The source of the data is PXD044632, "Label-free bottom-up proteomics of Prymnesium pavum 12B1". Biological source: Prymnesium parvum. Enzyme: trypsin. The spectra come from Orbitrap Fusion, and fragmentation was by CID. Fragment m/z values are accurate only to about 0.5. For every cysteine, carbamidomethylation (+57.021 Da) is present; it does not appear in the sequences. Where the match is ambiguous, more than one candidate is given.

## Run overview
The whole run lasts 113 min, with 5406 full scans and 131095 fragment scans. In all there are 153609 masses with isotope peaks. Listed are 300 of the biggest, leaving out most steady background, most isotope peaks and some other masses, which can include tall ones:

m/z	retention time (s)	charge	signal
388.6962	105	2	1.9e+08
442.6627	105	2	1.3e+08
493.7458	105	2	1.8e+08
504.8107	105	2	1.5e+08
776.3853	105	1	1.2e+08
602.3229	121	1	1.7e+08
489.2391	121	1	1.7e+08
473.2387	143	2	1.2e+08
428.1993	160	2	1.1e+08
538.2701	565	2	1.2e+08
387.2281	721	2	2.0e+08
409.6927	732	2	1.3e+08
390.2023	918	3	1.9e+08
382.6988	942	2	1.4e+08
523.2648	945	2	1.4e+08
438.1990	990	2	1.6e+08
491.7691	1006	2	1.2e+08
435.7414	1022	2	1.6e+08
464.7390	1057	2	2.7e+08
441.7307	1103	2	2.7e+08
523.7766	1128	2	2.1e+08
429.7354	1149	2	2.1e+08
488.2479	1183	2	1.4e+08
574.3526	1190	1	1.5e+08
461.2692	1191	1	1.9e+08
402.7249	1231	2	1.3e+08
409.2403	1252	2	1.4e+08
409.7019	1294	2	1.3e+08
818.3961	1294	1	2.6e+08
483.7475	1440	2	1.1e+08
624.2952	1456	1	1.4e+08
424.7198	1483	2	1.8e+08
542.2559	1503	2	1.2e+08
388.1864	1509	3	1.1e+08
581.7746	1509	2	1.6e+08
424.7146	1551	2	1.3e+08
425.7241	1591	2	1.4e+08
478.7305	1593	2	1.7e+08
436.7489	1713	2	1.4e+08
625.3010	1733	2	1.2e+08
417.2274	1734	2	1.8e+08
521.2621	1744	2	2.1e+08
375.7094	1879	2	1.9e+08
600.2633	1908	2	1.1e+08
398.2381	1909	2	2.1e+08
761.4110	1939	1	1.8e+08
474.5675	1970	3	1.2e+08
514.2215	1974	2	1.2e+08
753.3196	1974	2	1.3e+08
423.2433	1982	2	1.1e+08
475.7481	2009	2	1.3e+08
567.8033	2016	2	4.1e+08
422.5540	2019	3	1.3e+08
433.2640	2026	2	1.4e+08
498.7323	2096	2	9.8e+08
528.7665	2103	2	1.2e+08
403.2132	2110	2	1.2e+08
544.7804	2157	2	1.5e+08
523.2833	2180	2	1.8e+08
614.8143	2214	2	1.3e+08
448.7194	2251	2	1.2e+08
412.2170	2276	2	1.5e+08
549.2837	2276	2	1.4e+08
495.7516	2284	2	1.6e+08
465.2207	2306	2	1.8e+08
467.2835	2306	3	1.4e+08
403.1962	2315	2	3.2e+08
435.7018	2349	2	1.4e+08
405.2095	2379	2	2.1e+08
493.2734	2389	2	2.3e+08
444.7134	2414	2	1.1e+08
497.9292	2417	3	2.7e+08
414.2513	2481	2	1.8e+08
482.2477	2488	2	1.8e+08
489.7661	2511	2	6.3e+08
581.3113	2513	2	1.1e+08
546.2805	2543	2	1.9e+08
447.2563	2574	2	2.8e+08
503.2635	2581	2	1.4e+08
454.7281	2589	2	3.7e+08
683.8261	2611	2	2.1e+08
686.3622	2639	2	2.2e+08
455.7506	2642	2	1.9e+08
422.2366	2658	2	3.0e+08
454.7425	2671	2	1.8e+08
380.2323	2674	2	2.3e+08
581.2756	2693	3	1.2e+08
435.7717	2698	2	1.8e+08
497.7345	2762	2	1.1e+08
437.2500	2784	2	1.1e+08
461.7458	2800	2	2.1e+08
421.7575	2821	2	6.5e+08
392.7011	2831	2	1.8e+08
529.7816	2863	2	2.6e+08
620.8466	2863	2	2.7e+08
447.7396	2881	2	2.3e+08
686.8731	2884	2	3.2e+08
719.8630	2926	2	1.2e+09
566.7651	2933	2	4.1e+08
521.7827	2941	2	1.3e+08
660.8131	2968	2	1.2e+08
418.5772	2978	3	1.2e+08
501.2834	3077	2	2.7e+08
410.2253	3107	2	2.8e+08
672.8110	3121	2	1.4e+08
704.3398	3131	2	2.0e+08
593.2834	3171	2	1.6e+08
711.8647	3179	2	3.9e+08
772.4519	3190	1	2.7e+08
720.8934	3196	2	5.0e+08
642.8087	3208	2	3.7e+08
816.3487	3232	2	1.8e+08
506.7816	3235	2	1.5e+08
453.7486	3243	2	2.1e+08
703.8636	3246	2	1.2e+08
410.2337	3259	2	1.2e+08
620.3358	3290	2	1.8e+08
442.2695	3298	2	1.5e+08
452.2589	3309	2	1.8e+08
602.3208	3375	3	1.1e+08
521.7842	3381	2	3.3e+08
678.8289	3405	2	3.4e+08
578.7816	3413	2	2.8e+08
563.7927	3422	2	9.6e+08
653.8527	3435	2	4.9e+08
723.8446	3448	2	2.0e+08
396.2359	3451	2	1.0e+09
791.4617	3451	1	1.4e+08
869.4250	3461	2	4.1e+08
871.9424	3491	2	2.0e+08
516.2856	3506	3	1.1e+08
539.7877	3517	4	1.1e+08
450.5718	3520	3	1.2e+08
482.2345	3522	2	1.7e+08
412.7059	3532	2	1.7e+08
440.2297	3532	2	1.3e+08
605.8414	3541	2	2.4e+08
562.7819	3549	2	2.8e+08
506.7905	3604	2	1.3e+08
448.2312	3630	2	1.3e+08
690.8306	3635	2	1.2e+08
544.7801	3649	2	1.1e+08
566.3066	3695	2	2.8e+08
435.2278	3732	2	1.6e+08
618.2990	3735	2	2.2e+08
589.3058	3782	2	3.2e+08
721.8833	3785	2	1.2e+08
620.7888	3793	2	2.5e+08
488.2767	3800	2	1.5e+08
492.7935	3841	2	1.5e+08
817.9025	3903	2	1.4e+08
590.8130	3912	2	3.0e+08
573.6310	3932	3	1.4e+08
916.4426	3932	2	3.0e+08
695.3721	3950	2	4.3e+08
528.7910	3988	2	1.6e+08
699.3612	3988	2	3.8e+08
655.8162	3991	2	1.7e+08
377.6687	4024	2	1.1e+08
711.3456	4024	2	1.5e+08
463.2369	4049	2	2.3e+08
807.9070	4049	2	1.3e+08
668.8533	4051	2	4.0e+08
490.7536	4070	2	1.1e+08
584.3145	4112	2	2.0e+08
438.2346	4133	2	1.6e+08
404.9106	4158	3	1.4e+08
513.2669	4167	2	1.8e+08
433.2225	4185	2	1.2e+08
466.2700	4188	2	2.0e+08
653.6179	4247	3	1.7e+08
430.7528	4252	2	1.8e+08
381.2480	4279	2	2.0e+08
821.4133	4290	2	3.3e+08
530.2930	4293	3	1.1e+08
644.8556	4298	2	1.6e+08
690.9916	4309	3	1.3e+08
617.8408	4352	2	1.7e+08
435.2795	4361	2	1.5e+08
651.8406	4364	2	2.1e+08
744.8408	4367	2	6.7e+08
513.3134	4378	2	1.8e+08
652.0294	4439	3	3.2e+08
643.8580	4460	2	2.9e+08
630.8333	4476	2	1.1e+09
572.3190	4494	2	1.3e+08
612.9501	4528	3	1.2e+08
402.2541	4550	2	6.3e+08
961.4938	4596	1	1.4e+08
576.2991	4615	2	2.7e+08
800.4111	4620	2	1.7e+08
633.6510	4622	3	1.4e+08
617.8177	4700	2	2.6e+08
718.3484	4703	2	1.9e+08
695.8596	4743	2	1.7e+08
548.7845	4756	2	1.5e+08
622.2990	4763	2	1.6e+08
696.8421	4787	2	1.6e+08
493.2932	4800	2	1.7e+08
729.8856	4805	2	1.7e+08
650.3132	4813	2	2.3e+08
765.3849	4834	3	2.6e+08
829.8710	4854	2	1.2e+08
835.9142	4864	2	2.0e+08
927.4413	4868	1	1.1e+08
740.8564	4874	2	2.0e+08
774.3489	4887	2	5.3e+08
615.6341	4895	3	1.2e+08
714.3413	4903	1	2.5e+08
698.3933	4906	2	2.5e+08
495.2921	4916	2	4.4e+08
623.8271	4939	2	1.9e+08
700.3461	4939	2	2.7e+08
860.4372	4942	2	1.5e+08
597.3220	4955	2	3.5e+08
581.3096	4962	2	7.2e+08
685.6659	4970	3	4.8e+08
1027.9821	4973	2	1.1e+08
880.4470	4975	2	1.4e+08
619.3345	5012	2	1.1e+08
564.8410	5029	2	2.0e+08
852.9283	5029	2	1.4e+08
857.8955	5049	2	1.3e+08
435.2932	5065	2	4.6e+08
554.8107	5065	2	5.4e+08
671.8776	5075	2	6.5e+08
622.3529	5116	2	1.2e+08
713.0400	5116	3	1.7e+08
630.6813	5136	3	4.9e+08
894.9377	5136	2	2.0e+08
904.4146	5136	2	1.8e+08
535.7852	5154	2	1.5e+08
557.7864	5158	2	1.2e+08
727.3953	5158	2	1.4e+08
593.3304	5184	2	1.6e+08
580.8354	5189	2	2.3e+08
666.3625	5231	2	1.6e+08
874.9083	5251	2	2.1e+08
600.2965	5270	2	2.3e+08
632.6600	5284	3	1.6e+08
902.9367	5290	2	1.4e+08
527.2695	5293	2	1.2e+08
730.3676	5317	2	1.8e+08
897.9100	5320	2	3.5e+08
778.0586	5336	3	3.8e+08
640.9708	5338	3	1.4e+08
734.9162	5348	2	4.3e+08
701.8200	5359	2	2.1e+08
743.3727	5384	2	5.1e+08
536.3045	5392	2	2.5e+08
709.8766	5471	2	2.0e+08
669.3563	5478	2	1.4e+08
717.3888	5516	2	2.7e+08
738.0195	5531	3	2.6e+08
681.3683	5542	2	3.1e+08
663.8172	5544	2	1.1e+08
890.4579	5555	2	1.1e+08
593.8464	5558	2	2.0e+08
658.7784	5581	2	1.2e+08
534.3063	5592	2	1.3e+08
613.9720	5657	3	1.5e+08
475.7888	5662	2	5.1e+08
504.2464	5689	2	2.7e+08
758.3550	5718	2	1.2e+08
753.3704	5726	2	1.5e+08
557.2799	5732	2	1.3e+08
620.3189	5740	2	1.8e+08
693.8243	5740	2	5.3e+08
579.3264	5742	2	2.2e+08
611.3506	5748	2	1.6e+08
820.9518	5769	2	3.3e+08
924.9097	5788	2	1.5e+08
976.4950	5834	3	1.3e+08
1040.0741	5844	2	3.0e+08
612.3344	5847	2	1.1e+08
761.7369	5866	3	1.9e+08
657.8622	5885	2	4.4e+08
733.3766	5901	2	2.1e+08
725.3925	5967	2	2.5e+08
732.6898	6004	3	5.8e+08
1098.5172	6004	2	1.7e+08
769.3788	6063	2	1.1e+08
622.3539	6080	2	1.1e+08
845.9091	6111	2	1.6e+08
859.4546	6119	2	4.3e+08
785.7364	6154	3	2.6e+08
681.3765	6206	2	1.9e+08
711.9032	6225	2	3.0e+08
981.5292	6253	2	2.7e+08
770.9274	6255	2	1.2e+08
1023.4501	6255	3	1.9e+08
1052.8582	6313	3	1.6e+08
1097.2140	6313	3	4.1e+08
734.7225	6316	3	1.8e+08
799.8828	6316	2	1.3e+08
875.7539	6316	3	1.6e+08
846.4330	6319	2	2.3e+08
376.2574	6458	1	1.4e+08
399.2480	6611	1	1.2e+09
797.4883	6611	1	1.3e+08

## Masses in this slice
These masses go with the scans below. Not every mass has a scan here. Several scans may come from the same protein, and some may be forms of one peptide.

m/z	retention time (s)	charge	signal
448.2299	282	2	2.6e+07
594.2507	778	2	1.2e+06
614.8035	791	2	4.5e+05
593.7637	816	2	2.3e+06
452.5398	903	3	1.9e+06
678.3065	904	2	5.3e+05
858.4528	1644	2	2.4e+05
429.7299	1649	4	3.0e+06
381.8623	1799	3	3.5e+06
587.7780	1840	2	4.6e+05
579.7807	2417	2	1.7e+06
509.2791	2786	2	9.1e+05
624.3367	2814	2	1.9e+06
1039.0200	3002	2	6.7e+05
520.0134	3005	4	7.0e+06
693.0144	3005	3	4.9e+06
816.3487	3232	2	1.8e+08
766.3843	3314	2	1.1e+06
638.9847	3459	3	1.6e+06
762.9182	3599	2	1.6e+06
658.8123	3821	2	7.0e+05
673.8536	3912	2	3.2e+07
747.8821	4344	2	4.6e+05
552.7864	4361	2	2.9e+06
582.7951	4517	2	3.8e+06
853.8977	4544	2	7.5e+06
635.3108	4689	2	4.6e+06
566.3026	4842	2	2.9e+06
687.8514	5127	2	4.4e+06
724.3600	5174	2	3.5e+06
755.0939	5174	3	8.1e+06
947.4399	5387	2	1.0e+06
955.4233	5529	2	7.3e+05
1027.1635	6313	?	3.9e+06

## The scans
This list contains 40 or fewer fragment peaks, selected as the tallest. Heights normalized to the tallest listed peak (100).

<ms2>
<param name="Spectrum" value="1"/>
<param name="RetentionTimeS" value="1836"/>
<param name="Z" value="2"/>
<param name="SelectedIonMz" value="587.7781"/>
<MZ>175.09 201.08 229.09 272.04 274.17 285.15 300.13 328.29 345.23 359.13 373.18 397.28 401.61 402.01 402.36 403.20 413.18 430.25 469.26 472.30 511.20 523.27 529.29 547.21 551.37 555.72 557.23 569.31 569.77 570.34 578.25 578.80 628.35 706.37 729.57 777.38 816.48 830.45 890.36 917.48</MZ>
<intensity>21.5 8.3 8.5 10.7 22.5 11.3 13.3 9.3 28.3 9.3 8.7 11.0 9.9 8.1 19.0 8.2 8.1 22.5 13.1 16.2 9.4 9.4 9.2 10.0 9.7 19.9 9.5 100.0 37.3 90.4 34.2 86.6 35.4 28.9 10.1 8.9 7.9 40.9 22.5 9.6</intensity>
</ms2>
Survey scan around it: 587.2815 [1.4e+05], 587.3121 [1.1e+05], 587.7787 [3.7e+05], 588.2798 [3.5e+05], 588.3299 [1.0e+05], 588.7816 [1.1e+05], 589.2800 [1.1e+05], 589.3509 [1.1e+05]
Candidate: HM(+15.99)LAPPDYSK
Probability: 0.90
Not ruled out: none found
From: Choline/carnitine acyltransferase domain-containing protein (AB1Y20_020186, A0AB34JXE7)
Identified fragments:
* 285.15 = b2
* 397.28 = y3
* 469.26 = b4
* 578.80 = p-H2O++
* 706.37 = y6
* 777.38 = y7
* 890.36 = y8

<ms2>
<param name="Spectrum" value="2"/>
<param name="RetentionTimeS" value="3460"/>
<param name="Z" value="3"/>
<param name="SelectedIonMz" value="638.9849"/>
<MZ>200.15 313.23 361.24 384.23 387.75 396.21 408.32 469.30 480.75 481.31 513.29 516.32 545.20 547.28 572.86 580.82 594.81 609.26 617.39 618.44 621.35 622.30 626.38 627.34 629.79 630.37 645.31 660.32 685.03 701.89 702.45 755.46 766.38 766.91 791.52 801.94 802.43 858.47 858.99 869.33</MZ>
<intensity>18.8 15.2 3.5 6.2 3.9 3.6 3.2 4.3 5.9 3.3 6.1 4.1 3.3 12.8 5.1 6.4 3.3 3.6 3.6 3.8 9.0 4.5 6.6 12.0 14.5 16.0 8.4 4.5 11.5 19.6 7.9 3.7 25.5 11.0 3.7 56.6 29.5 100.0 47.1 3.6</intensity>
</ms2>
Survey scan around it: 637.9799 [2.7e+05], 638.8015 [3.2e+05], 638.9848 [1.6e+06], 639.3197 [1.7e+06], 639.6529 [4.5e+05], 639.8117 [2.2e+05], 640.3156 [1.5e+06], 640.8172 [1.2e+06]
Candidate: AQLAELEAEGEARPSTSR
Probability: 0.99
Not ruled out: none found
From: Protein kinase domain-containing protein (AB1Y20_016523, A0AB34ID12)
Identified fragments:
* 200.15 = b2
* 313.23 = b3
* 384.23 = b4
* 469.30 = b9-H2O++
* 480.75 = y9++
* 513.29 = b5
* 545.20 = y10++
* 547.28 = y5
* 580.82 = y11++
* 626.38 = b6
* 645.31 = y12++
* 685.03 = b13++
* 701.89 = y13++
* 755.46 = b7
* 766.38 = y14++
* 801.94 = y15++
* 858.47 = y16++

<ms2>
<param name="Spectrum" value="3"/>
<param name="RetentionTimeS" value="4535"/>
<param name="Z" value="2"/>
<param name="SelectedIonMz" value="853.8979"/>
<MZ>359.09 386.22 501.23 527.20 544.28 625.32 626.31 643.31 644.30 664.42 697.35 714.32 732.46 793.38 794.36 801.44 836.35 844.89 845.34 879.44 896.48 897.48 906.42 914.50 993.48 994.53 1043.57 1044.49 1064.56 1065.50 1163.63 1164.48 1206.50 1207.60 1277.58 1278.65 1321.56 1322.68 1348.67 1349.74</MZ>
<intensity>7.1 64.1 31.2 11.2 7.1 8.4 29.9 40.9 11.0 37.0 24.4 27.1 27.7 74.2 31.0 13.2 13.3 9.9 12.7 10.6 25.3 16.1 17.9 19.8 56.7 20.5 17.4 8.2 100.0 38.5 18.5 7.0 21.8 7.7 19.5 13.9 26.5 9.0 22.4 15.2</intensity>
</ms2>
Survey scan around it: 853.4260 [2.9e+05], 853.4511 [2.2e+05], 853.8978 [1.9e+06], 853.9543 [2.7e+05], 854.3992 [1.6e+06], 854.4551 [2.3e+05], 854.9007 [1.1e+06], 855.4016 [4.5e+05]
Candidate: GKLMANELWAECER
Probability: 0.50
Not ruled out: none found
From: TIR domain-containing protein (AB1Y20_015524, A0AB34K154), if the peptide is right
Identified fragments:
* 501.23 = b5
* 664.42 = y5
* 844.89 = p-H2O++
* 1043.57 = b9
* 1044.49 = b9 iso1
* 1206.50 = y9
* 1207.60 = y9 iso1
* 1277.58 = y10
* 1278.65 = y10 iso1

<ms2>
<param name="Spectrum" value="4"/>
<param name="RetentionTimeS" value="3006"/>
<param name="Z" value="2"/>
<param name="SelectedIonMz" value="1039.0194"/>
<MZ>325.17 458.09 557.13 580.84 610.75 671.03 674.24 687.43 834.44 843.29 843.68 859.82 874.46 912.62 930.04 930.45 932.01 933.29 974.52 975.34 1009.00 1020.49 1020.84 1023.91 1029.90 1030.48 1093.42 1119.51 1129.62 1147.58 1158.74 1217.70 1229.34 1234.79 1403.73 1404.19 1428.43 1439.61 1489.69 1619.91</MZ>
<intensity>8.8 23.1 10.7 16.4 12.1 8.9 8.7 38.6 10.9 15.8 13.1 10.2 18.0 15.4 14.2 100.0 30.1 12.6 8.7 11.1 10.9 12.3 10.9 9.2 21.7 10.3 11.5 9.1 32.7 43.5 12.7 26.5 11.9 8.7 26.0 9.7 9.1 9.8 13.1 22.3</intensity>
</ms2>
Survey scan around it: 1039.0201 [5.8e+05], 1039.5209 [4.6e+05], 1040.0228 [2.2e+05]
Candidate: VDDKTDGGLFVPTGSSEKPK
Probability: 0.90
Not ruled out: none found
From: 20 kDa chaperonin, chloroplastic (AB1Y20_011501, A0AB34IG45)
Identified fragments:
* 458.09 = b4
* 674.24 = b6
* 874.46 = y17++
* 930.45 = y9
* 932.01 = y18++
* 1020.49 = a10
* 1029.90 = p-H2O++
* 1119.51 = a11
* 1129.62 = b11-H2O
* 1147.58 = b11
* 1403.73 = y14
* 1489.69 = b15
* 1619.91 = y16

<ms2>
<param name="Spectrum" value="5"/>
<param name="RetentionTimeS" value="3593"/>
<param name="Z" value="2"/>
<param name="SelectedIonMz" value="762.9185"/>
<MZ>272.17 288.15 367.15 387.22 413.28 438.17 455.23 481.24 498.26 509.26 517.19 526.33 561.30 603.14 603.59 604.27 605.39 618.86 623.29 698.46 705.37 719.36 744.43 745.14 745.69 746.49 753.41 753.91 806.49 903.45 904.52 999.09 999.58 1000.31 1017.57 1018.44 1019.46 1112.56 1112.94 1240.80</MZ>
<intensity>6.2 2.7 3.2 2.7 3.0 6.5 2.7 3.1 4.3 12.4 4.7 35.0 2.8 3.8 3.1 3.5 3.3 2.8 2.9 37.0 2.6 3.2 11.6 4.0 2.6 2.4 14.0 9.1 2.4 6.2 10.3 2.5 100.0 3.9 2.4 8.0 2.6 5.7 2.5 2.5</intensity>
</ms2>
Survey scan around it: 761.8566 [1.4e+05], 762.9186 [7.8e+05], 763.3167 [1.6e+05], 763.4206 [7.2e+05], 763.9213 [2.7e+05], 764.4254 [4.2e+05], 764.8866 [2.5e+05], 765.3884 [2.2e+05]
Candidate: AAAAQLPPLSAAQTSK
Probability: 0.90
Not ruled out: none found
From: PCI domain-containing protein (AB1Y20_021103, A0AB34JLB8)
Identified fragments:
* 413.28 = b5
* 498.26 = a6
* 509.26 = b6-NH3
* 517.19 = y5-NH3
* 526.33 = b6
* 623.29 = b7
* 753.91 = p-H2O++
* 903.45 = b10-NH3
* 999.58 = y10
* 1112.56 = y11
* 1240.80 = y12

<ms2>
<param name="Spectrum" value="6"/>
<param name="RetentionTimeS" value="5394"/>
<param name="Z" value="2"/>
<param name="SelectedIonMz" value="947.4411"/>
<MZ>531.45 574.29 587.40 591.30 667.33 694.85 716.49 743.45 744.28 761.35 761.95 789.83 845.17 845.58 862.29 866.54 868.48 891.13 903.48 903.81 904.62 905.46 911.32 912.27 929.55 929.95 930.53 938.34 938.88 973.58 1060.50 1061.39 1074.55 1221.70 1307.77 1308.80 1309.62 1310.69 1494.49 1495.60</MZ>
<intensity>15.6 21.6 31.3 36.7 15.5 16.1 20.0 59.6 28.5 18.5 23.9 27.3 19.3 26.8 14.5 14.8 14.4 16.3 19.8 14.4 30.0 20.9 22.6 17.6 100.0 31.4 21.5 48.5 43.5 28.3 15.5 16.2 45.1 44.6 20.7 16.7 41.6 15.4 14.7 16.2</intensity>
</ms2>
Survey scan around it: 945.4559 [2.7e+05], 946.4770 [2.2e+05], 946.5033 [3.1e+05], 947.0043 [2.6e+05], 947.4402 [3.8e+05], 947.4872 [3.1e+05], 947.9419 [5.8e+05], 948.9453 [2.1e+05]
Candidate: LGNDGSEFTQEEADLIR
Probability: 0.99
Not ruled out: none found
From: RGS domain-containing protein (AB1Y20_021435, A0AB34JM30)
Identified fragments:
* 587.40 = y5
* 716.49 = y6
* 845.58 = y7
* 891.13 = y16++
* 903.48 = b9-H2O
* 938.34 = p-H2O++
* 973.58 = y8
* 1074.55 = y9
* 1221.70 = y10
* 1307.77 = b12
* 1308.80 = b12 iso1

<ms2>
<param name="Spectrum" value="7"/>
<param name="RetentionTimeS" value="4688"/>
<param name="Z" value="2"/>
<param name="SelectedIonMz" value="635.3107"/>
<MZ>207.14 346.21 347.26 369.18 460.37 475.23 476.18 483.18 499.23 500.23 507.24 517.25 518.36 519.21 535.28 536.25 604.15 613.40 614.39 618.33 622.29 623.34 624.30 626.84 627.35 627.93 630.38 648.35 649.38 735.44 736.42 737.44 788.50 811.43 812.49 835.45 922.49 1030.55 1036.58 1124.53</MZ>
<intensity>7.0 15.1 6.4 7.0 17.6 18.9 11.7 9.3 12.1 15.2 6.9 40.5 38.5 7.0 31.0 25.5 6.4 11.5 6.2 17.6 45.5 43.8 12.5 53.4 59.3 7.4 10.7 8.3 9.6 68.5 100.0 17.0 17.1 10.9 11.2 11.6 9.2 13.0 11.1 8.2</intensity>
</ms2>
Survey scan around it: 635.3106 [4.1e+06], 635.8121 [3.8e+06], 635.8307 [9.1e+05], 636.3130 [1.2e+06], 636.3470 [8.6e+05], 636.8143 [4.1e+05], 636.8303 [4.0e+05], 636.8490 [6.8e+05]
Candidate: SFNSVIFENGR
Probability: 0.99
Not ruled out: none found
From: Choline/carnitine acyltransferase domain-containing protein (AB1Y20_020186, A0AB34JXE7)
Identified fragments:
* 207.14 = a2
* 346.21 = y3
* 475.23 = y4
* 507.24 = a5
* 517.25 = b5-H2O
* 535.28 = b5
* 622.29 = y5
* 630.38 = b6-H2O
* 648.35 = b6
* 735.44 = y6

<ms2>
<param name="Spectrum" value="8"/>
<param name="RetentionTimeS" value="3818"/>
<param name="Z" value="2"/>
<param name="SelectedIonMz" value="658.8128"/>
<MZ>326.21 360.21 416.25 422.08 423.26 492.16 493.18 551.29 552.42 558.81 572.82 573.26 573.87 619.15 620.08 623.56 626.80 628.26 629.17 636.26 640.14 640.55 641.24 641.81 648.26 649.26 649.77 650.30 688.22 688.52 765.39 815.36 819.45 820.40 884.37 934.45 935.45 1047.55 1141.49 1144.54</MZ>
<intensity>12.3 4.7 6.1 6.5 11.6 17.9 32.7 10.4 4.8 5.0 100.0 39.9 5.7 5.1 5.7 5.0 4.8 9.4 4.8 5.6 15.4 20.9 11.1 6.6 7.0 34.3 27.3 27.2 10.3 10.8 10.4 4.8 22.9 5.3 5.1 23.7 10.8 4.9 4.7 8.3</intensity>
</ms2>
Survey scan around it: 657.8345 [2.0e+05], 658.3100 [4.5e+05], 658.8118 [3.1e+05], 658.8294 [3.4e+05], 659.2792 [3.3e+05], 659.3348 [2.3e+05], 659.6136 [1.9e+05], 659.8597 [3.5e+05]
Candidate: GNPLDMHQFTR at M+1
Probability: 0.99
Not ruled out: none found
From: Choline/carnitine acyltransferase domain-containing protein (AB1Y20_020186, A0AB34JXE7)
Identified fragments:
* 423.26 = y3
* 551.29 = y4
* 552.42 = y4 iso1
* 572.82 = y9++
* 628.26 = b6
* 629.17 = b6 iso1
* 649.26 = p-H2O++
* 688.52 = y5
* 765.39 = b7
* 819.45 = y6
* 820.40 = y6 iso1
* 934.45 = y7
* 935.45 = y7 iso1
* 1047.55 = y8
* 1141.49 = b10
* 1144.54 = y9

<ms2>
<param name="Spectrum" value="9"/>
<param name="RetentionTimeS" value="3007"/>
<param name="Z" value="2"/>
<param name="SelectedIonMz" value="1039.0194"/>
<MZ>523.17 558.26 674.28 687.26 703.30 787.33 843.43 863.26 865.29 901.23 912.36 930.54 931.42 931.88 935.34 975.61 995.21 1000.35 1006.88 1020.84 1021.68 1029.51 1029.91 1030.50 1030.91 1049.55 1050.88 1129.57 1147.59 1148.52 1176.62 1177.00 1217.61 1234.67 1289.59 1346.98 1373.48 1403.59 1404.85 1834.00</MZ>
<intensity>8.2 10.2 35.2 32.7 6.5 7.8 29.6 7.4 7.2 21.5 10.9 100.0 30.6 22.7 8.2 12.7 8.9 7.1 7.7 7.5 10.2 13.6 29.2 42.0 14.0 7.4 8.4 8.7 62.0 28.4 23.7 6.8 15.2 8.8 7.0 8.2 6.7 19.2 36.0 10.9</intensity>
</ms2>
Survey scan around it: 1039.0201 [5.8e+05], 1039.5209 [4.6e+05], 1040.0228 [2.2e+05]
Same precursor as scan 4 and at about the same time. Recurring here: that scan's b6, b11, y9, y14 and y18++.
Candidate: VDDKTDGGLFVPTGSSEKPK
Probability: 0.90
Not ruled out: none found
From: 20 kDa chaperonin, chloroplastic (AB1Y20_011501, A0AB34IG45)
Identified fragments:
* 674.28 = b6
* 703.30 = a7
* 901.23 = b9
* 912.36 = y9-H2O
* 930.54 = y9
* 931.42 = y9 iso1
* 931.88 = y18++
* 1029.51 = y10
* 1029.91 = p-H2O++
* 1129.57 = b11-H2O
* 1147.59 = b11
* 1148.52 = b11 iso1
* 1176.62 = y11
* 1289.59 = y12
* 1346.98 = y13
* 1403.59 = y14
* 1834.00 = b18

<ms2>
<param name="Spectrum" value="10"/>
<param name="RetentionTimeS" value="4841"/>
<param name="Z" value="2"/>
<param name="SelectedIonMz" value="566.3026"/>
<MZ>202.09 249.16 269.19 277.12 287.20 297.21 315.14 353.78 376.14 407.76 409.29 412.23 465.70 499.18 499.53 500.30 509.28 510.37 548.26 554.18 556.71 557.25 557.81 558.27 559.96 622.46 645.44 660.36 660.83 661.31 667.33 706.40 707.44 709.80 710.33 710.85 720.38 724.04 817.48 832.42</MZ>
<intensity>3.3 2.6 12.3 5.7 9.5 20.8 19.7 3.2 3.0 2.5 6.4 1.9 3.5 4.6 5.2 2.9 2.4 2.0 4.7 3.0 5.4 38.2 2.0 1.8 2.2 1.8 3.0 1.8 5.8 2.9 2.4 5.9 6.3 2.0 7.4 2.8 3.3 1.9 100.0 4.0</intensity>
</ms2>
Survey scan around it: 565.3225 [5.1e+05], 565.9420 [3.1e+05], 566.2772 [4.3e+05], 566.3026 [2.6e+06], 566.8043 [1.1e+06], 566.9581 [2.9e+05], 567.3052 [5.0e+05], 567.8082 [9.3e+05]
Candidate: GGSLPPLFTDK
Probability: 0.99
Not ruled out: none found
From: Choline/carnitine acyltransferase domain-containing protein (AB1Y20_020186, A0AB34JXE7)
Identified fragments:
* 202.09 = b3
* 287.20 = a4
* 297.21 = b4-H2O
* 315.14 = b4
* 409.29 = y7++
* 412.23 = b5
* 509.28 = b6
* 557.25 = p-H2O++
* 622.46 = b7
* 720.38 = y6
* 817.48 = y7

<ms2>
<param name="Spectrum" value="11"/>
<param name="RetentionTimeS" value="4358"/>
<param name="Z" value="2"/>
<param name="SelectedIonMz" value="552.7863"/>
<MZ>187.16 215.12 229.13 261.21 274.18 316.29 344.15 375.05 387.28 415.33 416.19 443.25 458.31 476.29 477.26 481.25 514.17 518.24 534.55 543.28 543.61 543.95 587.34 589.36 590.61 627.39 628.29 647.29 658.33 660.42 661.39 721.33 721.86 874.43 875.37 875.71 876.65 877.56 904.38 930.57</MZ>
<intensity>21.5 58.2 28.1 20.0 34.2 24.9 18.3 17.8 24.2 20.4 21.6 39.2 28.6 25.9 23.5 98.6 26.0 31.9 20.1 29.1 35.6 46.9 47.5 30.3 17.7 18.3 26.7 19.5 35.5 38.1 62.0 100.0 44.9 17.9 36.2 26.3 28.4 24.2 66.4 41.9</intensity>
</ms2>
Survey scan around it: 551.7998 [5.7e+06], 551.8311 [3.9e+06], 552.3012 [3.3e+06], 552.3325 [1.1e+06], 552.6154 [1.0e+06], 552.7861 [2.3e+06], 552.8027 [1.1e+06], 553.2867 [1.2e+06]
Candidate: LSDMAEALVR
Probability: 0.99
Not ruled out: none found
From: RGS domain-containing protein (AB1Y20_021435, A0AB34JM30)
Identified fragments:
* 274.18 = y2
* 387.28 = y3
* 458.31 = y4
* 518.24 = b5
* 543.95 = p-H2O++
* 587.34 = y5
* 647.29 = b6
* 658.33 = y6
* 904.38 = y8
* 930.57 = b9

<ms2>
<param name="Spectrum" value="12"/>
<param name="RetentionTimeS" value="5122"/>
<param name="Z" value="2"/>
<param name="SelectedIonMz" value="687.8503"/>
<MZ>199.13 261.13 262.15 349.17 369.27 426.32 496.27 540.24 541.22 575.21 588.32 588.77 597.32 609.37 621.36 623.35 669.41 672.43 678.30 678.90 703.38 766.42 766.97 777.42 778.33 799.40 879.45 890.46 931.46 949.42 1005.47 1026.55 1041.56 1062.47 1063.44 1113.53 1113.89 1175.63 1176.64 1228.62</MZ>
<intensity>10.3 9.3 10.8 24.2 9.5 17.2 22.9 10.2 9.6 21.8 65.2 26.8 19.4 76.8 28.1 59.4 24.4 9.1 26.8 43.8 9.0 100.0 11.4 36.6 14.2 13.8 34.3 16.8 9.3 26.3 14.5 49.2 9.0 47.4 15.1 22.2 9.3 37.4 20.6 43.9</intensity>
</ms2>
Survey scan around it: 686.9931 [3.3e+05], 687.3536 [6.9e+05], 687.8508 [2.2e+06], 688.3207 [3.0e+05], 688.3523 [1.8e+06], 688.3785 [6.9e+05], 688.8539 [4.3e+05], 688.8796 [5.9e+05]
Candidate: (+27.99)-ALGRPQDLFSDK
Probability: 0.85
Not ruled out: none found
From: Photosystem I P700 chlorophyll A apoprotein A1 (psaA, Q8MAF8)
Identified fragments:
* 262.15 = y2
* 349.17 = y3
* 426.32 = b4
* 496.27 = y4
* 609.37 = y5
* 678.90 = p-H2O++
* 766.42 = b7
* 879.45 = b8
* 931.46 = y8-H2O
* 949.42 = y8
* 1026.55 = b9
* 1113.53 = b10
* 1228.62 = b11

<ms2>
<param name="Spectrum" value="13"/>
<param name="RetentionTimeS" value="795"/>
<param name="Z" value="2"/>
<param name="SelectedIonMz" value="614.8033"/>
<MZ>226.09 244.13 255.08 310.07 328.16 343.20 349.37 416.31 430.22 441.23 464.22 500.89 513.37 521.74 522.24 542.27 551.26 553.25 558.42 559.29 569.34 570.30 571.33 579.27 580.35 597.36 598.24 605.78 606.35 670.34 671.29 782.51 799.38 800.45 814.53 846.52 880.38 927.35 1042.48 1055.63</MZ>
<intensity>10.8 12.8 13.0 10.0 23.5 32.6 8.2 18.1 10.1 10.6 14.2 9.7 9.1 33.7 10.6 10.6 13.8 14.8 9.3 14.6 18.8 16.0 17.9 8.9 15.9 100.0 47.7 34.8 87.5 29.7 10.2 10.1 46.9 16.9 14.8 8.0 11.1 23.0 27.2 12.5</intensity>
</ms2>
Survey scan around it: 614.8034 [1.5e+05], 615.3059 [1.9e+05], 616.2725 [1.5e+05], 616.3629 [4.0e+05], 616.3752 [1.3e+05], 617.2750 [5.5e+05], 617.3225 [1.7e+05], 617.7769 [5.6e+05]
Candidate: SVDKETGYTTK
Probability: 0.99
Not ruled out: none found
From: RGS domain-containing protein (AB1Y20_021435, A0AB34JM30)
Identified fragments:
* 430.22 = b4
* 464.22 = y8++
* 521.74 = y9++
* 542.27 = b5-NH3
* 551.26 = y5-H2O
* 559.29 = b5
* 569.34 = y5
* 571.33 = y10++
* 605.78 = p-H2O++
* 670.34 = y6
* 671.29 = y6 iso1
* 799.38 = y7
* 800.45 = y7 iso1
* 880.38 = b8
* 927.35 = y8
* 1042.48 = y9

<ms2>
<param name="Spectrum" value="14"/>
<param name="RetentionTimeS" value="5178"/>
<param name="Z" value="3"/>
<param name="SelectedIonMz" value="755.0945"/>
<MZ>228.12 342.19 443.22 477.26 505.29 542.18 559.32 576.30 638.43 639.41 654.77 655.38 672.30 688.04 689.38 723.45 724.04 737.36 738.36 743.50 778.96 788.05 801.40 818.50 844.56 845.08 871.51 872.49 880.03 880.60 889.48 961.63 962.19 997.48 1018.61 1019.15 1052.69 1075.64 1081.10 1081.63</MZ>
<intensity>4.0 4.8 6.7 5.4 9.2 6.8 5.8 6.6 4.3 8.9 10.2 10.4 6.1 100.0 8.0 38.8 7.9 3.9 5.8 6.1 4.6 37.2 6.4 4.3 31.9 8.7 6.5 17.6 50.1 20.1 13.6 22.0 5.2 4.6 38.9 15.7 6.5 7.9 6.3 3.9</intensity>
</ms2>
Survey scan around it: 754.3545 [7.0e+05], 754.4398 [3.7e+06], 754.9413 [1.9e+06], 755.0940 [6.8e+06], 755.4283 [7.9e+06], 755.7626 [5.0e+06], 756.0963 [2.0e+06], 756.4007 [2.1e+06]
Candidate: LNNYALEAPPKPLNNQLLIK
Probability: 0.99
Not ruled out: none found
From: 20 kDa chaperonin, chloroplastic (AB1Y20_011501, A0AB34IG45)
Identified fragments:
* 228.12 = b2
* 342.19 = b3
* 505.29 = b4
* 559.32 = b5-NH3
* 576.30 = b5
* 639.41 = y11++
* 654.77 = b12++
* 672.30 = b6-NH3
* 688.04 = y12++
* 689.38 = b6
* 723.45 = y13++
* 778.96 = y14-H2O++
* 788.05 = y14++
* 801.40 = b7-NH3
* 818.50 = b7
* 844.56 = y15++
* 872.49 = b8-NH3
* 880.03 = y16++
* 889.48 = b8
* 961.63 = y17++
* 1018.61 = y18++
* 1052.69 = y9
* 1075.64 = y19++

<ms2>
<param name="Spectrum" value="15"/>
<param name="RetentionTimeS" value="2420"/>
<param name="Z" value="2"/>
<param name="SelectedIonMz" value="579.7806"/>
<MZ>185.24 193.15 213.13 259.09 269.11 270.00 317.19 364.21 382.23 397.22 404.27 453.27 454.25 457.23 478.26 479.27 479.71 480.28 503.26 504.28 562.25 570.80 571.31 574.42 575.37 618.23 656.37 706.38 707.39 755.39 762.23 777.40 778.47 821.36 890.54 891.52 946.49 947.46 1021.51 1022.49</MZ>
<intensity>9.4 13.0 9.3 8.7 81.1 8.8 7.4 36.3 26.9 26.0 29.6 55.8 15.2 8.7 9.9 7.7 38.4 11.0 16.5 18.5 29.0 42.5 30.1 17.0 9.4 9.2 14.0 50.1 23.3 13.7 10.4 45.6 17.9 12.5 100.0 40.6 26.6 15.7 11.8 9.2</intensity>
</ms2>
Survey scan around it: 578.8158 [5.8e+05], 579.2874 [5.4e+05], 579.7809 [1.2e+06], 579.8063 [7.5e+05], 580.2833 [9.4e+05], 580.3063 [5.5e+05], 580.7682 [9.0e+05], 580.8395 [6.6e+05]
Against scan 1, the neutral mass is about 15.99 Da lighter. The peaks in common include scan 1's y3, y6, y7 and y8. Shifted by that mass: scan 1's b2 to 269.11, b4 to 453.27.
Candidate: HMLAPPDYSK
Probability: 0.99
Not ruled out: none found
From: Choline/carnitine acyltransferase domain-containing protein (AB1Y20_020186, A0AB34JXE7)
Identified fragments:
* 269.11 = b2
* 364.21 = b3-H2O
* 382.23 = b3
* 397.22 = y3
* 453.27 = b4
* 454.25 = b4 iso1
* 570.80 = p-H2O++
* 706.38 = y6
* 707.39 = y6 iso1
* 777.40 = y7
* 778.47 = y7 iso1
* 890.54 = y8
* 891.52 = y8 iso1
* 1021.51 = y9
* 1022.49 = y9 iso1

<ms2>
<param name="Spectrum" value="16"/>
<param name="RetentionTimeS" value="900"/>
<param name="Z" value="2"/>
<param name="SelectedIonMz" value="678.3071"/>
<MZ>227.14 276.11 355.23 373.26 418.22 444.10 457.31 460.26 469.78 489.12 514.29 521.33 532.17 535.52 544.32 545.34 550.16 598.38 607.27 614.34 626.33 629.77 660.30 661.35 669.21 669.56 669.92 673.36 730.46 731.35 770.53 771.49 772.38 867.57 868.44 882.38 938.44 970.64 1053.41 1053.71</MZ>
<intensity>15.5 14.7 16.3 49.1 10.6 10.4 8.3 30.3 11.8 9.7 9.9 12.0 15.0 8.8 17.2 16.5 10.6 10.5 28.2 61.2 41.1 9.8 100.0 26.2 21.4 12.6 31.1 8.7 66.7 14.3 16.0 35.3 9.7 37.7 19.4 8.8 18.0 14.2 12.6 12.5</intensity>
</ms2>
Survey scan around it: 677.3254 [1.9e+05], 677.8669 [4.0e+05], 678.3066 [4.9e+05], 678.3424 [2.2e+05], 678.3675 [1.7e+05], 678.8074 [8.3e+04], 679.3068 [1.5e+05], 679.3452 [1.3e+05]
Candidate: AACDAHGEQLQR
Probability: 0.99
Not ruled out: none found
From: Choline/carnitine acyltransferase domain-containing protein (AB1Y20_020186, A0AB34JXE7)
Identified fragments:
* 418.22 = b4
* 469.78 = y8++
* 489.12 = b5
* 544.32 = y4
* 607.27 = y10++
* 626.33 = b6
* 669.21 = p-H2O++
* 673.36 = y5
* 730.46 = y6
* 731.35 = y6 iso1
* 867.57 = y7
* 868.44 = y7 iso1
* 938.44 = y8
* 1053.71 = y9

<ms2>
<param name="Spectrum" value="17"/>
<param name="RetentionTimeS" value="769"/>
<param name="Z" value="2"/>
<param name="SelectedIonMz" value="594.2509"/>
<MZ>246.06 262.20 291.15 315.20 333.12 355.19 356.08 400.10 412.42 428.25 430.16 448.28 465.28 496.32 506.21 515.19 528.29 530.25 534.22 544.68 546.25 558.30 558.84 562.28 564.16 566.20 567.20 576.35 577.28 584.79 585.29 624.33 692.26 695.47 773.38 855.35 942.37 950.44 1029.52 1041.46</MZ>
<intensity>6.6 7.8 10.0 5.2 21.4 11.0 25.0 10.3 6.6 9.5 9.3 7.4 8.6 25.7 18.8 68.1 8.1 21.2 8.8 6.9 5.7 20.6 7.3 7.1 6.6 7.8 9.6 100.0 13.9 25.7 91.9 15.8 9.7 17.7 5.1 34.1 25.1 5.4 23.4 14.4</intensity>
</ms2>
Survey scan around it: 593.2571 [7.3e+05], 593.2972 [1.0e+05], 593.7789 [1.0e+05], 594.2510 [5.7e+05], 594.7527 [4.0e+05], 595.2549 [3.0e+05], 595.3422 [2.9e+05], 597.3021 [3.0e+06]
Candidate: SASSCAQYGEK
Probability: 0.99
Not ruled out: none found
From: Calcineurin-like phosphoesterase domain-containing protein (AB1Y20_004849, A0AB34IYN6)
Identified fragments:
* 246.06 = b3
* 333.12 = b4 or y3
* 428.25 = y7++
* 496.32 = y4
* 506.21 = y9-H2O++
* 515.19 = y9++
* 546.25 = b6-H2O
* 564.16 = b6
* 585.29 = p-H2O++
* 624.33 = y5
* 692.26 = b7
* 695.47 = y6
* 855.35 = y7
* 942.37 = y8
* 1029.52 = y9
* 1041.46 = b10

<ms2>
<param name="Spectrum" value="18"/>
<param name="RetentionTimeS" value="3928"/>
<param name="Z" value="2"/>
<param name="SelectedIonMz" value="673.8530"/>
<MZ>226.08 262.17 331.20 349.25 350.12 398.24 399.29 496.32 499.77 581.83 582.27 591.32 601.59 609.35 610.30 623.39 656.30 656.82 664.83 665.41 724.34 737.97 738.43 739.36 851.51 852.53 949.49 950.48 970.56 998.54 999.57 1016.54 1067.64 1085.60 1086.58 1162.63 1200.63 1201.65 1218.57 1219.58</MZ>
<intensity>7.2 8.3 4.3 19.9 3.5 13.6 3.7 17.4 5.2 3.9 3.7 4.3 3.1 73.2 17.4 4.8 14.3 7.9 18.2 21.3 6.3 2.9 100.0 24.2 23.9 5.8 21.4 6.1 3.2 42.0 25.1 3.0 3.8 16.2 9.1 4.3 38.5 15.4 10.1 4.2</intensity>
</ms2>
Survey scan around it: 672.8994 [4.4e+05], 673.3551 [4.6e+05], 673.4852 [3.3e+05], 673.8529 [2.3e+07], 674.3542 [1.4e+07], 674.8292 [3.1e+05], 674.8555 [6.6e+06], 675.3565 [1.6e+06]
Against scan 12, this peptide measures about 27.99 Da lighter. The peaks in common include that scan's y2, y3, y4, y5 and y8. Moved by the same mass: that scan's b4 to 398.24, b7 to 738.43, b8 to 851.51, b9 to 998.54, b10 to 1085.60.
Candidate: ALGRPQDLFSDK
Probability: 0.99
Not ruled out: none found
From: Photosystem I P700 chlorophyll A apoprotein A1 (psaA, Q8MAF8)
Identified fragments:
* 262.17 = y2
* 331.20 = y3-H2O
* 349.25 = y3
* 350.12 = y3 iso1
* 398.24 = b4
* 399.29 = b4 iso1
* 496.32 = y4
* 499.77 = b9++
* 581.83 = y10++
* 591.32 = y5-H2O
* 609.35 = y5
* 610.30 = y5 iso1
* 623.39 = b6
* 664.83 = p-H2O++
* 724.34 = y6
* 738.43 = b7
* 739.36 = b7 iso1
* 851.51 = b8
* 949.49 = y8
* 950.48 = y8 iso1
* 970.56 = a9
* 998.54 = b9
* 999.57 = b9 iso1
* 1067.64 = b10-H2O
* 1085.60 = b10
* 1086.58 = b10 iso1
* 1162.63 = y10
* 1200.63 = b11
* 1201.65 = b11 iso1

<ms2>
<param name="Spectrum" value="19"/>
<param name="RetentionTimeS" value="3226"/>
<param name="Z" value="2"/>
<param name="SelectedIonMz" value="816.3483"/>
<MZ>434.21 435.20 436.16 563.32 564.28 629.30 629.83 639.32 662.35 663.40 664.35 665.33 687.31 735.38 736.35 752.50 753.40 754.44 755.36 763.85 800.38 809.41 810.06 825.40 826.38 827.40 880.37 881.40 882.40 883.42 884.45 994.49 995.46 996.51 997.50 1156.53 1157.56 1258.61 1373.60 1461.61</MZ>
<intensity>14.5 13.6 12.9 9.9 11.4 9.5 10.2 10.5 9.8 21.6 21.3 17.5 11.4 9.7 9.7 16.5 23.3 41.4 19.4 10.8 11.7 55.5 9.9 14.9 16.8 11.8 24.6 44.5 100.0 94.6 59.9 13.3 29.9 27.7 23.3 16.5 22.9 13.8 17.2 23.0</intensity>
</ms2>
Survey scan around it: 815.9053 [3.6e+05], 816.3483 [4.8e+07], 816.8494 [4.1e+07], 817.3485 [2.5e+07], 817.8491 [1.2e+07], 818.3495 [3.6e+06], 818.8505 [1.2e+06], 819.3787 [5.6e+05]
Candidate: no confident match

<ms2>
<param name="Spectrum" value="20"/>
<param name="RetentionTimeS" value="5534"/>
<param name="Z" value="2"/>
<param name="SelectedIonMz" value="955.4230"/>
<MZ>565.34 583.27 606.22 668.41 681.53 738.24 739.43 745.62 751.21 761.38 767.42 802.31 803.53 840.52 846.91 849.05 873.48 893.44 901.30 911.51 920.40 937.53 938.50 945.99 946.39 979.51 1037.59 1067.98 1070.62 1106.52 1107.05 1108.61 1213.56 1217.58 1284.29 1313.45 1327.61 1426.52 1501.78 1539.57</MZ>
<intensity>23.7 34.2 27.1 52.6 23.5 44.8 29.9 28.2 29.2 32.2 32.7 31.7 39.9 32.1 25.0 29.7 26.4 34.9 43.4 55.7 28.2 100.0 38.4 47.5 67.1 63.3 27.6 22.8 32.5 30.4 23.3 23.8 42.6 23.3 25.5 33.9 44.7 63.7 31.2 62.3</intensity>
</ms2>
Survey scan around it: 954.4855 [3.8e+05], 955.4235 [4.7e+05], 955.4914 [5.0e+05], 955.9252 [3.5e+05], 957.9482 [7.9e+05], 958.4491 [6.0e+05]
Candidate: GVDVIVNDVDDCAEFDK
Probability: 0.90
Not ruled out: none found
From: RGS domain-containing protein (AB1Y20_021435, A0AB34JM30)
Identified fragments:
* 565.34 = b6-H2O
* 583.27 = b6
* 751.21 = y6-H2O
* 893.44 = b9-H2O
* 911.51 = b9
* 946.39 = p-H2O++
* 1213.56 = y10
* 1327.61 = y11
* 1426.52 = y12
* 1501.78 = b14
* 1539.57 = y13

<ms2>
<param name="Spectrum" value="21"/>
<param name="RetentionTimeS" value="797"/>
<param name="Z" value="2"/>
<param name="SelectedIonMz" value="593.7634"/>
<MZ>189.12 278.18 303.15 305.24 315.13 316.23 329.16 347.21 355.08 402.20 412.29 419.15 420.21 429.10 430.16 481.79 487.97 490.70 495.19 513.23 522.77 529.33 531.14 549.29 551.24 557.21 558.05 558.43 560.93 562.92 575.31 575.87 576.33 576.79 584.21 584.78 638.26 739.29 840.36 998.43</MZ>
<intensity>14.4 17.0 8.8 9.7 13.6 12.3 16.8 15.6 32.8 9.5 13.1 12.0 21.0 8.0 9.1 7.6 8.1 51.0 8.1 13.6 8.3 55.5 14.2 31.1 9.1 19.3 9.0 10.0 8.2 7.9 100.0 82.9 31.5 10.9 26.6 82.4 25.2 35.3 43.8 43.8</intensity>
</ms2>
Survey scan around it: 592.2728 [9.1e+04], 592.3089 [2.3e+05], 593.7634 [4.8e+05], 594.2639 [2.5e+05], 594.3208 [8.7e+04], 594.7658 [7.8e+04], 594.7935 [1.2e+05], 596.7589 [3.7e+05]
Candidate: TSSATTSMDTGK
Probability: 0.99
Not ruled out: none found
From: Protein YIPF (AB1Y20_012425, A0AB34ILD4)
Identified fragments:
* 189.12 = b2
* 305.24 = y3
* 329.16 = b4-H2O
* 347.21 = b4
* 402.20 = y4-H2O
* 420.21 = y4
* 430.16 = b5-H2O
* 531.14 = b6-H2O
* 549.29 = b6
* 551.24 = y5
* 584.78 = p-H2O++
* 638.26 = y6
* 739.29 = y7
* 840.36 = y8
* 998.43 = y10

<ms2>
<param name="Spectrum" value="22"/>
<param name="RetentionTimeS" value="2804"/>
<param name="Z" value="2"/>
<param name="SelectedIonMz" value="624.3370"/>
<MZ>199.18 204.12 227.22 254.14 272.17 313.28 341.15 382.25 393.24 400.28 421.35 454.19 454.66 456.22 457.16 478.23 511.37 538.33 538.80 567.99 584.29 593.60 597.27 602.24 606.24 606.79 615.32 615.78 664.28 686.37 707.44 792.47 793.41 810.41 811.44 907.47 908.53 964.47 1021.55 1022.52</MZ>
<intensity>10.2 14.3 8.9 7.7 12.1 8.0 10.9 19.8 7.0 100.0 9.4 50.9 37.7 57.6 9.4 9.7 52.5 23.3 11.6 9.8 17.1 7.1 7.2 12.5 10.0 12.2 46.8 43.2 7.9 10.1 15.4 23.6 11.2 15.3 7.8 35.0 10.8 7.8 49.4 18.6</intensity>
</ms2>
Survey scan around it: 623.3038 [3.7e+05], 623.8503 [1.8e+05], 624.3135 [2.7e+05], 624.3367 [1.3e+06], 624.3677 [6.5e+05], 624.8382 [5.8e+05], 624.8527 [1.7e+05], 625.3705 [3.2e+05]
Candidate: LLGGPPEQPSPR
Probability: 0.99
Not ruled out: none found
From: RGS domain-containing protein (AB1Y20_021435, A0AB34JM30)
Identified fragments:
* 199.18 = a2
* 227.22 = b2
* 254.14 = y2-H2O
* 272.17 = y2
* 313.28 = a4
* 341.15 = b4 or y3-H2O
* 454.19 = y8++
* 456.22 = y4
* 457.16 = y4 iso1
* 511.37 = y10++
* 567.99 = y11++
* 584.29 = y5
* 615.32 = p-H2O++
* 664.28 = b7
* 792.47 = b8
* 810.41 = y7
* 811.44 = y7 iso1
* 907.47 = y8
* 908.53 = y8 iso1
* 964.47 = y9
* 1021.55 = y10
* 1022.52 = y10 iso1

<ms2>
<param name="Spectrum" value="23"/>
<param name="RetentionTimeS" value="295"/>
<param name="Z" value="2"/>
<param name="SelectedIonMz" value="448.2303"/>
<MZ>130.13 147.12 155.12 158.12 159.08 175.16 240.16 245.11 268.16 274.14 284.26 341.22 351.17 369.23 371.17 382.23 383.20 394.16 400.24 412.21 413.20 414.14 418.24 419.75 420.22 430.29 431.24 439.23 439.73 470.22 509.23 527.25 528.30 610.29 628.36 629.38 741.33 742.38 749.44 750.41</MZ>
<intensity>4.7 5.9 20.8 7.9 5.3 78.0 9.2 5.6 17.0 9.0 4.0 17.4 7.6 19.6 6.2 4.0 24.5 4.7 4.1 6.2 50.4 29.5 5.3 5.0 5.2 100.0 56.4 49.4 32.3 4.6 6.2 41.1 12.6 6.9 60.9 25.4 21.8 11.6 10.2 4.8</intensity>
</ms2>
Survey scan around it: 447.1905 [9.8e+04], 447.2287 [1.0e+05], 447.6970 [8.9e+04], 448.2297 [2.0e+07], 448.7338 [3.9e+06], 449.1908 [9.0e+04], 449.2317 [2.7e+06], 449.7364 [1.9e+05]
Candidate: GPLTGEGHK
Probability: 0.90
Not ruled out: none found
From: Photosystem I P700 chlorophyll A apoprotein A1 (psaA, Q8MAF8)
Identified fragments:
* 130.13 = y1-NH3
* 147.12 = y1
* 155.12 = b2
* 240.16 = a3
* 268.16 = b3
* 284.26 = y2
* 341.22 = y3
* 351.17 = b4-H2O
* 369.23 = b4
* 371.17 = y7++
* 419.75 = y8++
* 439.23 = p-H2O++
* 470.22 = y4
* 509.23 = y5-H2O
* 527.25 = y5
* 528.30 = y5 iso1
* 610.29 = y6-H2O
* 628.36 = y6
* 629.38 = y6 iso1
* 741.33 = y7
* 742.38 = y7 iso1
* 749.44 = b8
* 750.41 = b8 iso1

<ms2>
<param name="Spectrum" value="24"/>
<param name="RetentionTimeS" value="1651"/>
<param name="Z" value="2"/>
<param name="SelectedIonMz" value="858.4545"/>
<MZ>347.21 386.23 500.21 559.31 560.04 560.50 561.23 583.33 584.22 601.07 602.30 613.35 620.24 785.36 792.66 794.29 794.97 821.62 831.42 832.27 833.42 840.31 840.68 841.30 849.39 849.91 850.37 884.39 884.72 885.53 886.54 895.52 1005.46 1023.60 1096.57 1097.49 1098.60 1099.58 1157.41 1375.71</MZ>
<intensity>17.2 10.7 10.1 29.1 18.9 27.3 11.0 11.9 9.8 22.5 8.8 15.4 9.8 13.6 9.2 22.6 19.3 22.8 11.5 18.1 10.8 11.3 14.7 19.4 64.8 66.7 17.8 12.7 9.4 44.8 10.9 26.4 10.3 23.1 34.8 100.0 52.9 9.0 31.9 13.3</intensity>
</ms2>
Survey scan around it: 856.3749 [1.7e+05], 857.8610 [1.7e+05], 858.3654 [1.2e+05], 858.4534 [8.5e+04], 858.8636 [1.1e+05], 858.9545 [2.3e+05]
Candidate: EILEAHKGPLTGEGHK
Probability: 0.90
Not ruled out: none found
From: Photosystem I P700 chlorophyll A apoprotein A1 (psaA, Q8MAF8)
Identified fragments:
* 794.29 = y15++
* 821.62 = b7
* 849.91 = p-H2O++
* 895.52 = y9
* 1023.60 = y10
* 1375.71 = b13

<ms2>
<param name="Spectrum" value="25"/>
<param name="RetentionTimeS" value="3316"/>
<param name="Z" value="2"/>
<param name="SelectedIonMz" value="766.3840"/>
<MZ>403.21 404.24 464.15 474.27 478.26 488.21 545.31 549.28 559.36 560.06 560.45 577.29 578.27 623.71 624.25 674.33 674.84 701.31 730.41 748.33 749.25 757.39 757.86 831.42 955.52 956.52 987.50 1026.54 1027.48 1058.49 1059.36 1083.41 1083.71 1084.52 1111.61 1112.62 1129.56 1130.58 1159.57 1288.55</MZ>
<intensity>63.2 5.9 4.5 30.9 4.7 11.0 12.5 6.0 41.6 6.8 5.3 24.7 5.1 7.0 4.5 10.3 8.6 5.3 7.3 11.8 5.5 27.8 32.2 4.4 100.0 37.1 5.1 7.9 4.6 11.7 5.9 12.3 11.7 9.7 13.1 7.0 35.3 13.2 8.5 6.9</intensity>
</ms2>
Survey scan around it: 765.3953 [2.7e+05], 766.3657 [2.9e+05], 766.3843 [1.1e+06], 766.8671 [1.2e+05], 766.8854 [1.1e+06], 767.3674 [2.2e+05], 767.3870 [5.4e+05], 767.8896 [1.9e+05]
Candidate: LATYGAPQNAAAPMR
Probability: 0.99
Not ruled out: none found
From: LamG-like jellyroll fold domain-containing protein (AB1Y20_007187, A0AB34IWN5)
Identified fragments:
* 403.21 = y3
* 404.24 = y3 iso1
* 474.27 = y4
* 488.21 = b5-H2O
* 545.31 = y5
* 549.28 = a6
* 559.36 = b6-H2O
* 577.29 = b6
* 578.27 = b6 iso1
* 674.33 = b7
* 730.41 = y7
* 757.86 = p-H2O++
* 955.52 = y9
* 956.52 = y9 iso1
* 987.50 = b10
* 1026.54 = y10
* 1027.48 = y10 iso1
* 1058.49 = b11
* 1059.36 = b11 iso1
* 1083.41 = y11
* 1111.61 = b12-H2O
* 1129.56 = b12
* 1130.58 = b12 iso1

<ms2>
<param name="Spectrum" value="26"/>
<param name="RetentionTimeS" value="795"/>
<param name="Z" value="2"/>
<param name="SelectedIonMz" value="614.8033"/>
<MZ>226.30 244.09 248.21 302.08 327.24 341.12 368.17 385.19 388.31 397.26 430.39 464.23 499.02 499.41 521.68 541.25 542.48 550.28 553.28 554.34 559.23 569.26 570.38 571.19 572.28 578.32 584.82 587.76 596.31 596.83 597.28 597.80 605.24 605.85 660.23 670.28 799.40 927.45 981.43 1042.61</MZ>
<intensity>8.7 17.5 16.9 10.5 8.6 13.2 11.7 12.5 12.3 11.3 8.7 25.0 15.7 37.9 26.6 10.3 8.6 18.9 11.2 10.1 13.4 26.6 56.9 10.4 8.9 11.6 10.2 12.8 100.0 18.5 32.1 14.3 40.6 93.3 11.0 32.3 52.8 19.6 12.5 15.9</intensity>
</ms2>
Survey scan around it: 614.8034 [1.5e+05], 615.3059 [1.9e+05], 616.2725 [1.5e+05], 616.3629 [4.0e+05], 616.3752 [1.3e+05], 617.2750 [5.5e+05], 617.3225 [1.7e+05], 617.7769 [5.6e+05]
The same precursor as scan 13 and at about the same time. The peaks in common include scan 13's b5, y5, y6, y7, y8, y8++, y9 and y9++.
Candidate: SVDKETGYTTK
Probability: 0.99
Not ruled out: none found
From: RGS domain-containing protein (AB1Y20_021435, A0AB34JM30)
Identified fragments:
* 248.21 = y2
* 302.08 = b3
* 464.23 = y8++
* 521.68 = y9++
* 541.25 = b5-H2O
* 559.23 = b5
* 569.26 = y5
* 605.85 = p-H2O++
* 660.23 = b6
* 670.28 = y6
* 799.40 = y7
* 927.45 = y8
* 981.43 = b9
* 1042.61 = y9

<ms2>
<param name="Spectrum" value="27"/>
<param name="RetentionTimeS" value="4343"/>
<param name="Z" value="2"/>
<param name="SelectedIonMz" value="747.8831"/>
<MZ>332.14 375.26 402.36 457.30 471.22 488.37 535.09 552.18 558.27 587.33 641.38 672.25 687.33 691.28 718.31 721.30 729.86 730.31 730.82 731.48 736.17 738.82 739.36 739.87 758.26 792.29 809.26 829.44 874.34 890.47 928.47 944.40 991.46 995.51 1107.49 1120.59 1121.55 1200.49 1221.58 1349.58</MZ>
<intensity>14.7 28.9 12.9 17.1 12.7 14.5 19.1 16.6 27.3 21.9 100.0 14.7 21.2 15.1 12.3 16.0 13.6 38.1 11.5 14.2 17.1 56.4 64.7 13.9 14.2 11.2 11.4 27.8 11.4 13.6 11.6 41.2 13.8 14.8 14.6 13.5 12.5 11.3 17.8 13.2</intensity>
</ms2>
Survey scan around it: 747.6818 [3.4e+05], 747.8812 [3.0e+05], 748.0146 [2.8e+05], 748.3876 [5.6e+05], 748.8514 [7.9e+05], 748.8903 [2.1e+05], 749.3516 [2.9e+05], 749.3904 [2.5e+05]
Candidate: LSSSETSSEVLSLR
Probability: 0.99
Not ruled out: none found
From: PPM-type phosphatase domain-containing protein (AB1Y20_016612, A0AB34IC57)
Identified fragments:
* 375.26 = b4 or y3
* 402.36 = y7++
* 488.37 = y4
* 587.33 = y5 or b6-H2O
* 691.28 = y13++
* 738.82 = p-H2O++
* 890.47 = y8 or b9-H2O
* 991.46 = y9
* 1120.59 = y10 or b11

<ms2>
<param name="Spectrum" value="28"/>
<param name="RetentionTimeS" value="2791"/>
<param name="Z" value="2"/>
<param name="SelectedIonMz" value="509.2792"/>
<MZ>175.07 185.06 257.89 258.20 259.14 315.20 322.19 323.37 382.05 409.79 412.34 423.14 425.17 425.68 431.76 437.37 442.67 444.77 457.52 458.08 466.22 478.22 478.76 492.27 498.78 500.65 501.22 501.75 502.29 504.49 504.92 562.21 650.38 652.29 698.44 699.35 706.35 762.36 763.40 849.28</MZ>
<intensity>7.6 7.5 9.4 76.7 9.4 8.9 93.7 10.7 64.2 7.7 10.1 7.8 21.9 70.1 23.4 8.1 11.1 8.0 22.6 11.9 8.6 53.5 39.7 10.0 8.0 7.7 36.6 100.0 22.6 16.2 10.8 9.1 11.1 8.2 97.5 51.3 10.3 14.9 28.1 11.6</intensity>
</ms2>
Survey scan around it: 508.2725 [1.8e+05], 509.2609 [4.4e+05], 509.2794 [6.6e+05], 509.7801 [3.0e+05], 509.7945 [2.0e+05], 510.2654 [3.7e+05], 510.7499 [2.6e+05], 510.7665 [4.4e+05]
Candidate: unknown

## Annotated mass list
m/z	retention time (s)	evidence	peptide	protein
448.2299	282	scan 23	GPLTGEGHK	psaA
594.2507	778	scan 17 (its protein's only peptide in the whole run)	SASSCAQYGEK	Calcineurin-like phosphoesterase domain-containing protein (A0AB34IYN6) (rests on one peptide)
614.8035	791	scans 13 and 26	SVDKETGYTTK	RGS domain-containing protein (A0AB34JM30)
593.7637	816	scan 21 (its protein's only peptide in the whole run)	TSSATTSMDTGK	Protein YIPF (A0AB34ILD4) (rests on one peptide)
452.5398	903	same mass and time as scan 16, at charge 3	AACDAHGEQLQR	Choline/carnitine acyltransferase domain-containing protein (A0AB34JXE7)
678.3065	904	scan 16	AACDAHGEQLQR	Choline/carnitine acyltransferase domain-containing protein (A0AB34JXE7)
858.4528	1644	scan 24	EILEAHKGPLTGEGHK	psaA
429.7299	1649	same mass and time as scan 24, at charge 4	EILEAHKGPLTGEGHK	psaA
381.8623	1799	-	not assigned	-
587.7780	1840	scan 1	HM(+15.99)LAPPDYSK	Choline/carnitine acyltransferase domain-containing protein (A0AB34JXE7)
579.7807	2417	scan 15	HMLAPPDYSK	Choline/carnitine acyltransferase domain-containing protein (A0AB34JXE7)
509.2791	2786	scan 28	not assigned	-
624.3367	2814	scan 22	LLGGPPEQPSPR	RGS domain-containing protein (A0AB34JM30)
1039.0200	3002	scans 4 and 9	VDDKTDGGLFVPTGSSEKPK	20 kDa chaperonin, chloroplastic (A0AB34IG45)
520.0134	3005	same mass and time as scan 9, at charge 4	VDDKTDGGLFVPTGSSEKPK	20 kDa chaperonin, chloroplastic (A0AB34IG45)
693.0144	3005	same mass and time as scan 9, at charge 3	VDDKTDGGLFVPTGSSEKPK	20 kDa chaperonin, chloroplastic (A0AB34IG45)
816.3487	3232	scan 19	not assigned	-
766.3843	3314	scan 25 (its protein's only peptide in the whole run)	LATYGAPQNAAAPMR	LamG-like jellyroll fold domain-containing protein (A0AB34IWN5) (rests on one peptide)
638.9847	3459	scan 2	AQLAELEAEGEARPSTSR	Protein kinase domain-containing protein (A0AB34ID12)
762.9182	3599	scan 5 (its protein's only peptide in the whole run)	AAAAQLPPLSAAQTSK	PCI domain-containing protein (A0AB34JLB8) (rests on one peptide)
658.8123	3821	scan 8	GNPLDMHQFTR at M+1	Choline/carnitine acyltransferase domain-containing protein (A0AB34JXE7)
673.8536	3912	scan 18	ALGRPQDLFSDK	psaA
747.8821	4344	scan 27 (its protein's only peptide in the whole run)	LSSSETSSEVLSLR	PPM-type phosphatase domain-containing protein (A0AB34IC57) (rests on one peptide)
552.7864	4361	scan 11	LSDMAEALVR	RGS domain-containing protein (A0AB34JM30)
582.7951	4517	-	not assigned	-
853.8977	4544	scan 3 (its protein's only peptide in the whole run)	GKLMANELWAECER (uncertain)	TIR domain-containing protein (A0AB34K154), if the peptide is right (rests on one peptide)
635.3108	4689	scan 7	SFNSVIFENGR	Choline/carnitine acyltransferase domain-containing protein (A0AB34JXE7)
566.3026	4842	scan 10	GGSLPPLFTDK	Choline/carnitine acyltransferase domain-containing protein (A0AB34JXE7)
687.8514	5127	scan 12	(+27.99)-ALGRPQDLFSDK	psaA
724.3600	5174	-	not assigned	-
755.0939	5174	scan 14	LNNYALEAPPKPLNNQLLIK	20 kDa chaperonin, chloroplastic (A0AB34IG45)
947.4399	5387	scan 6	LGNDGSEFTQEEADLIR	RGS domain-containing protein (A0AB34JM30)
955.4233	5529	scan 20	GVDVIVNDVDDCAEFDK	RGS domain-containing protein (A0AB34JM30)
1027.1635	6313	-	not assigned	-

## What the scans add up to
- Scans 1, 7, 8, 10, 15 and 16: 5 peptides of Choline/carnitine acyltransferase domain-containing protein (AB1Y20_020186, A0AB34JXE7). These scans cover residues 142-152, 300-310, 346-355, 481-492 and 514-524 of its 614 residues.
- Scans 4, 9 and 14: 2 peptides of 20 kDa chaperonin, chloroplastic (AB1Y20_011501, A0AB34IG45). These scans cover residues 53-72 and 76-95 of its 256 residues.
- Scans 6, 11, 13, 20, 22 and 26: 5 peptides of RGS domain-containing protein (AB1Y20_021435, A0AB34JM30). These scans cover residues 79-90, 174-183, 261-288 and 311-327 of its 347 residues.
- Scans 12, 18, 23 and 24: 3 peptides of Photosystem I P700 chlorophyll A apoprotein A1 (psaA, Q8MAF8). These scans cover residues 260-275 and 400-411 of its 465 residues.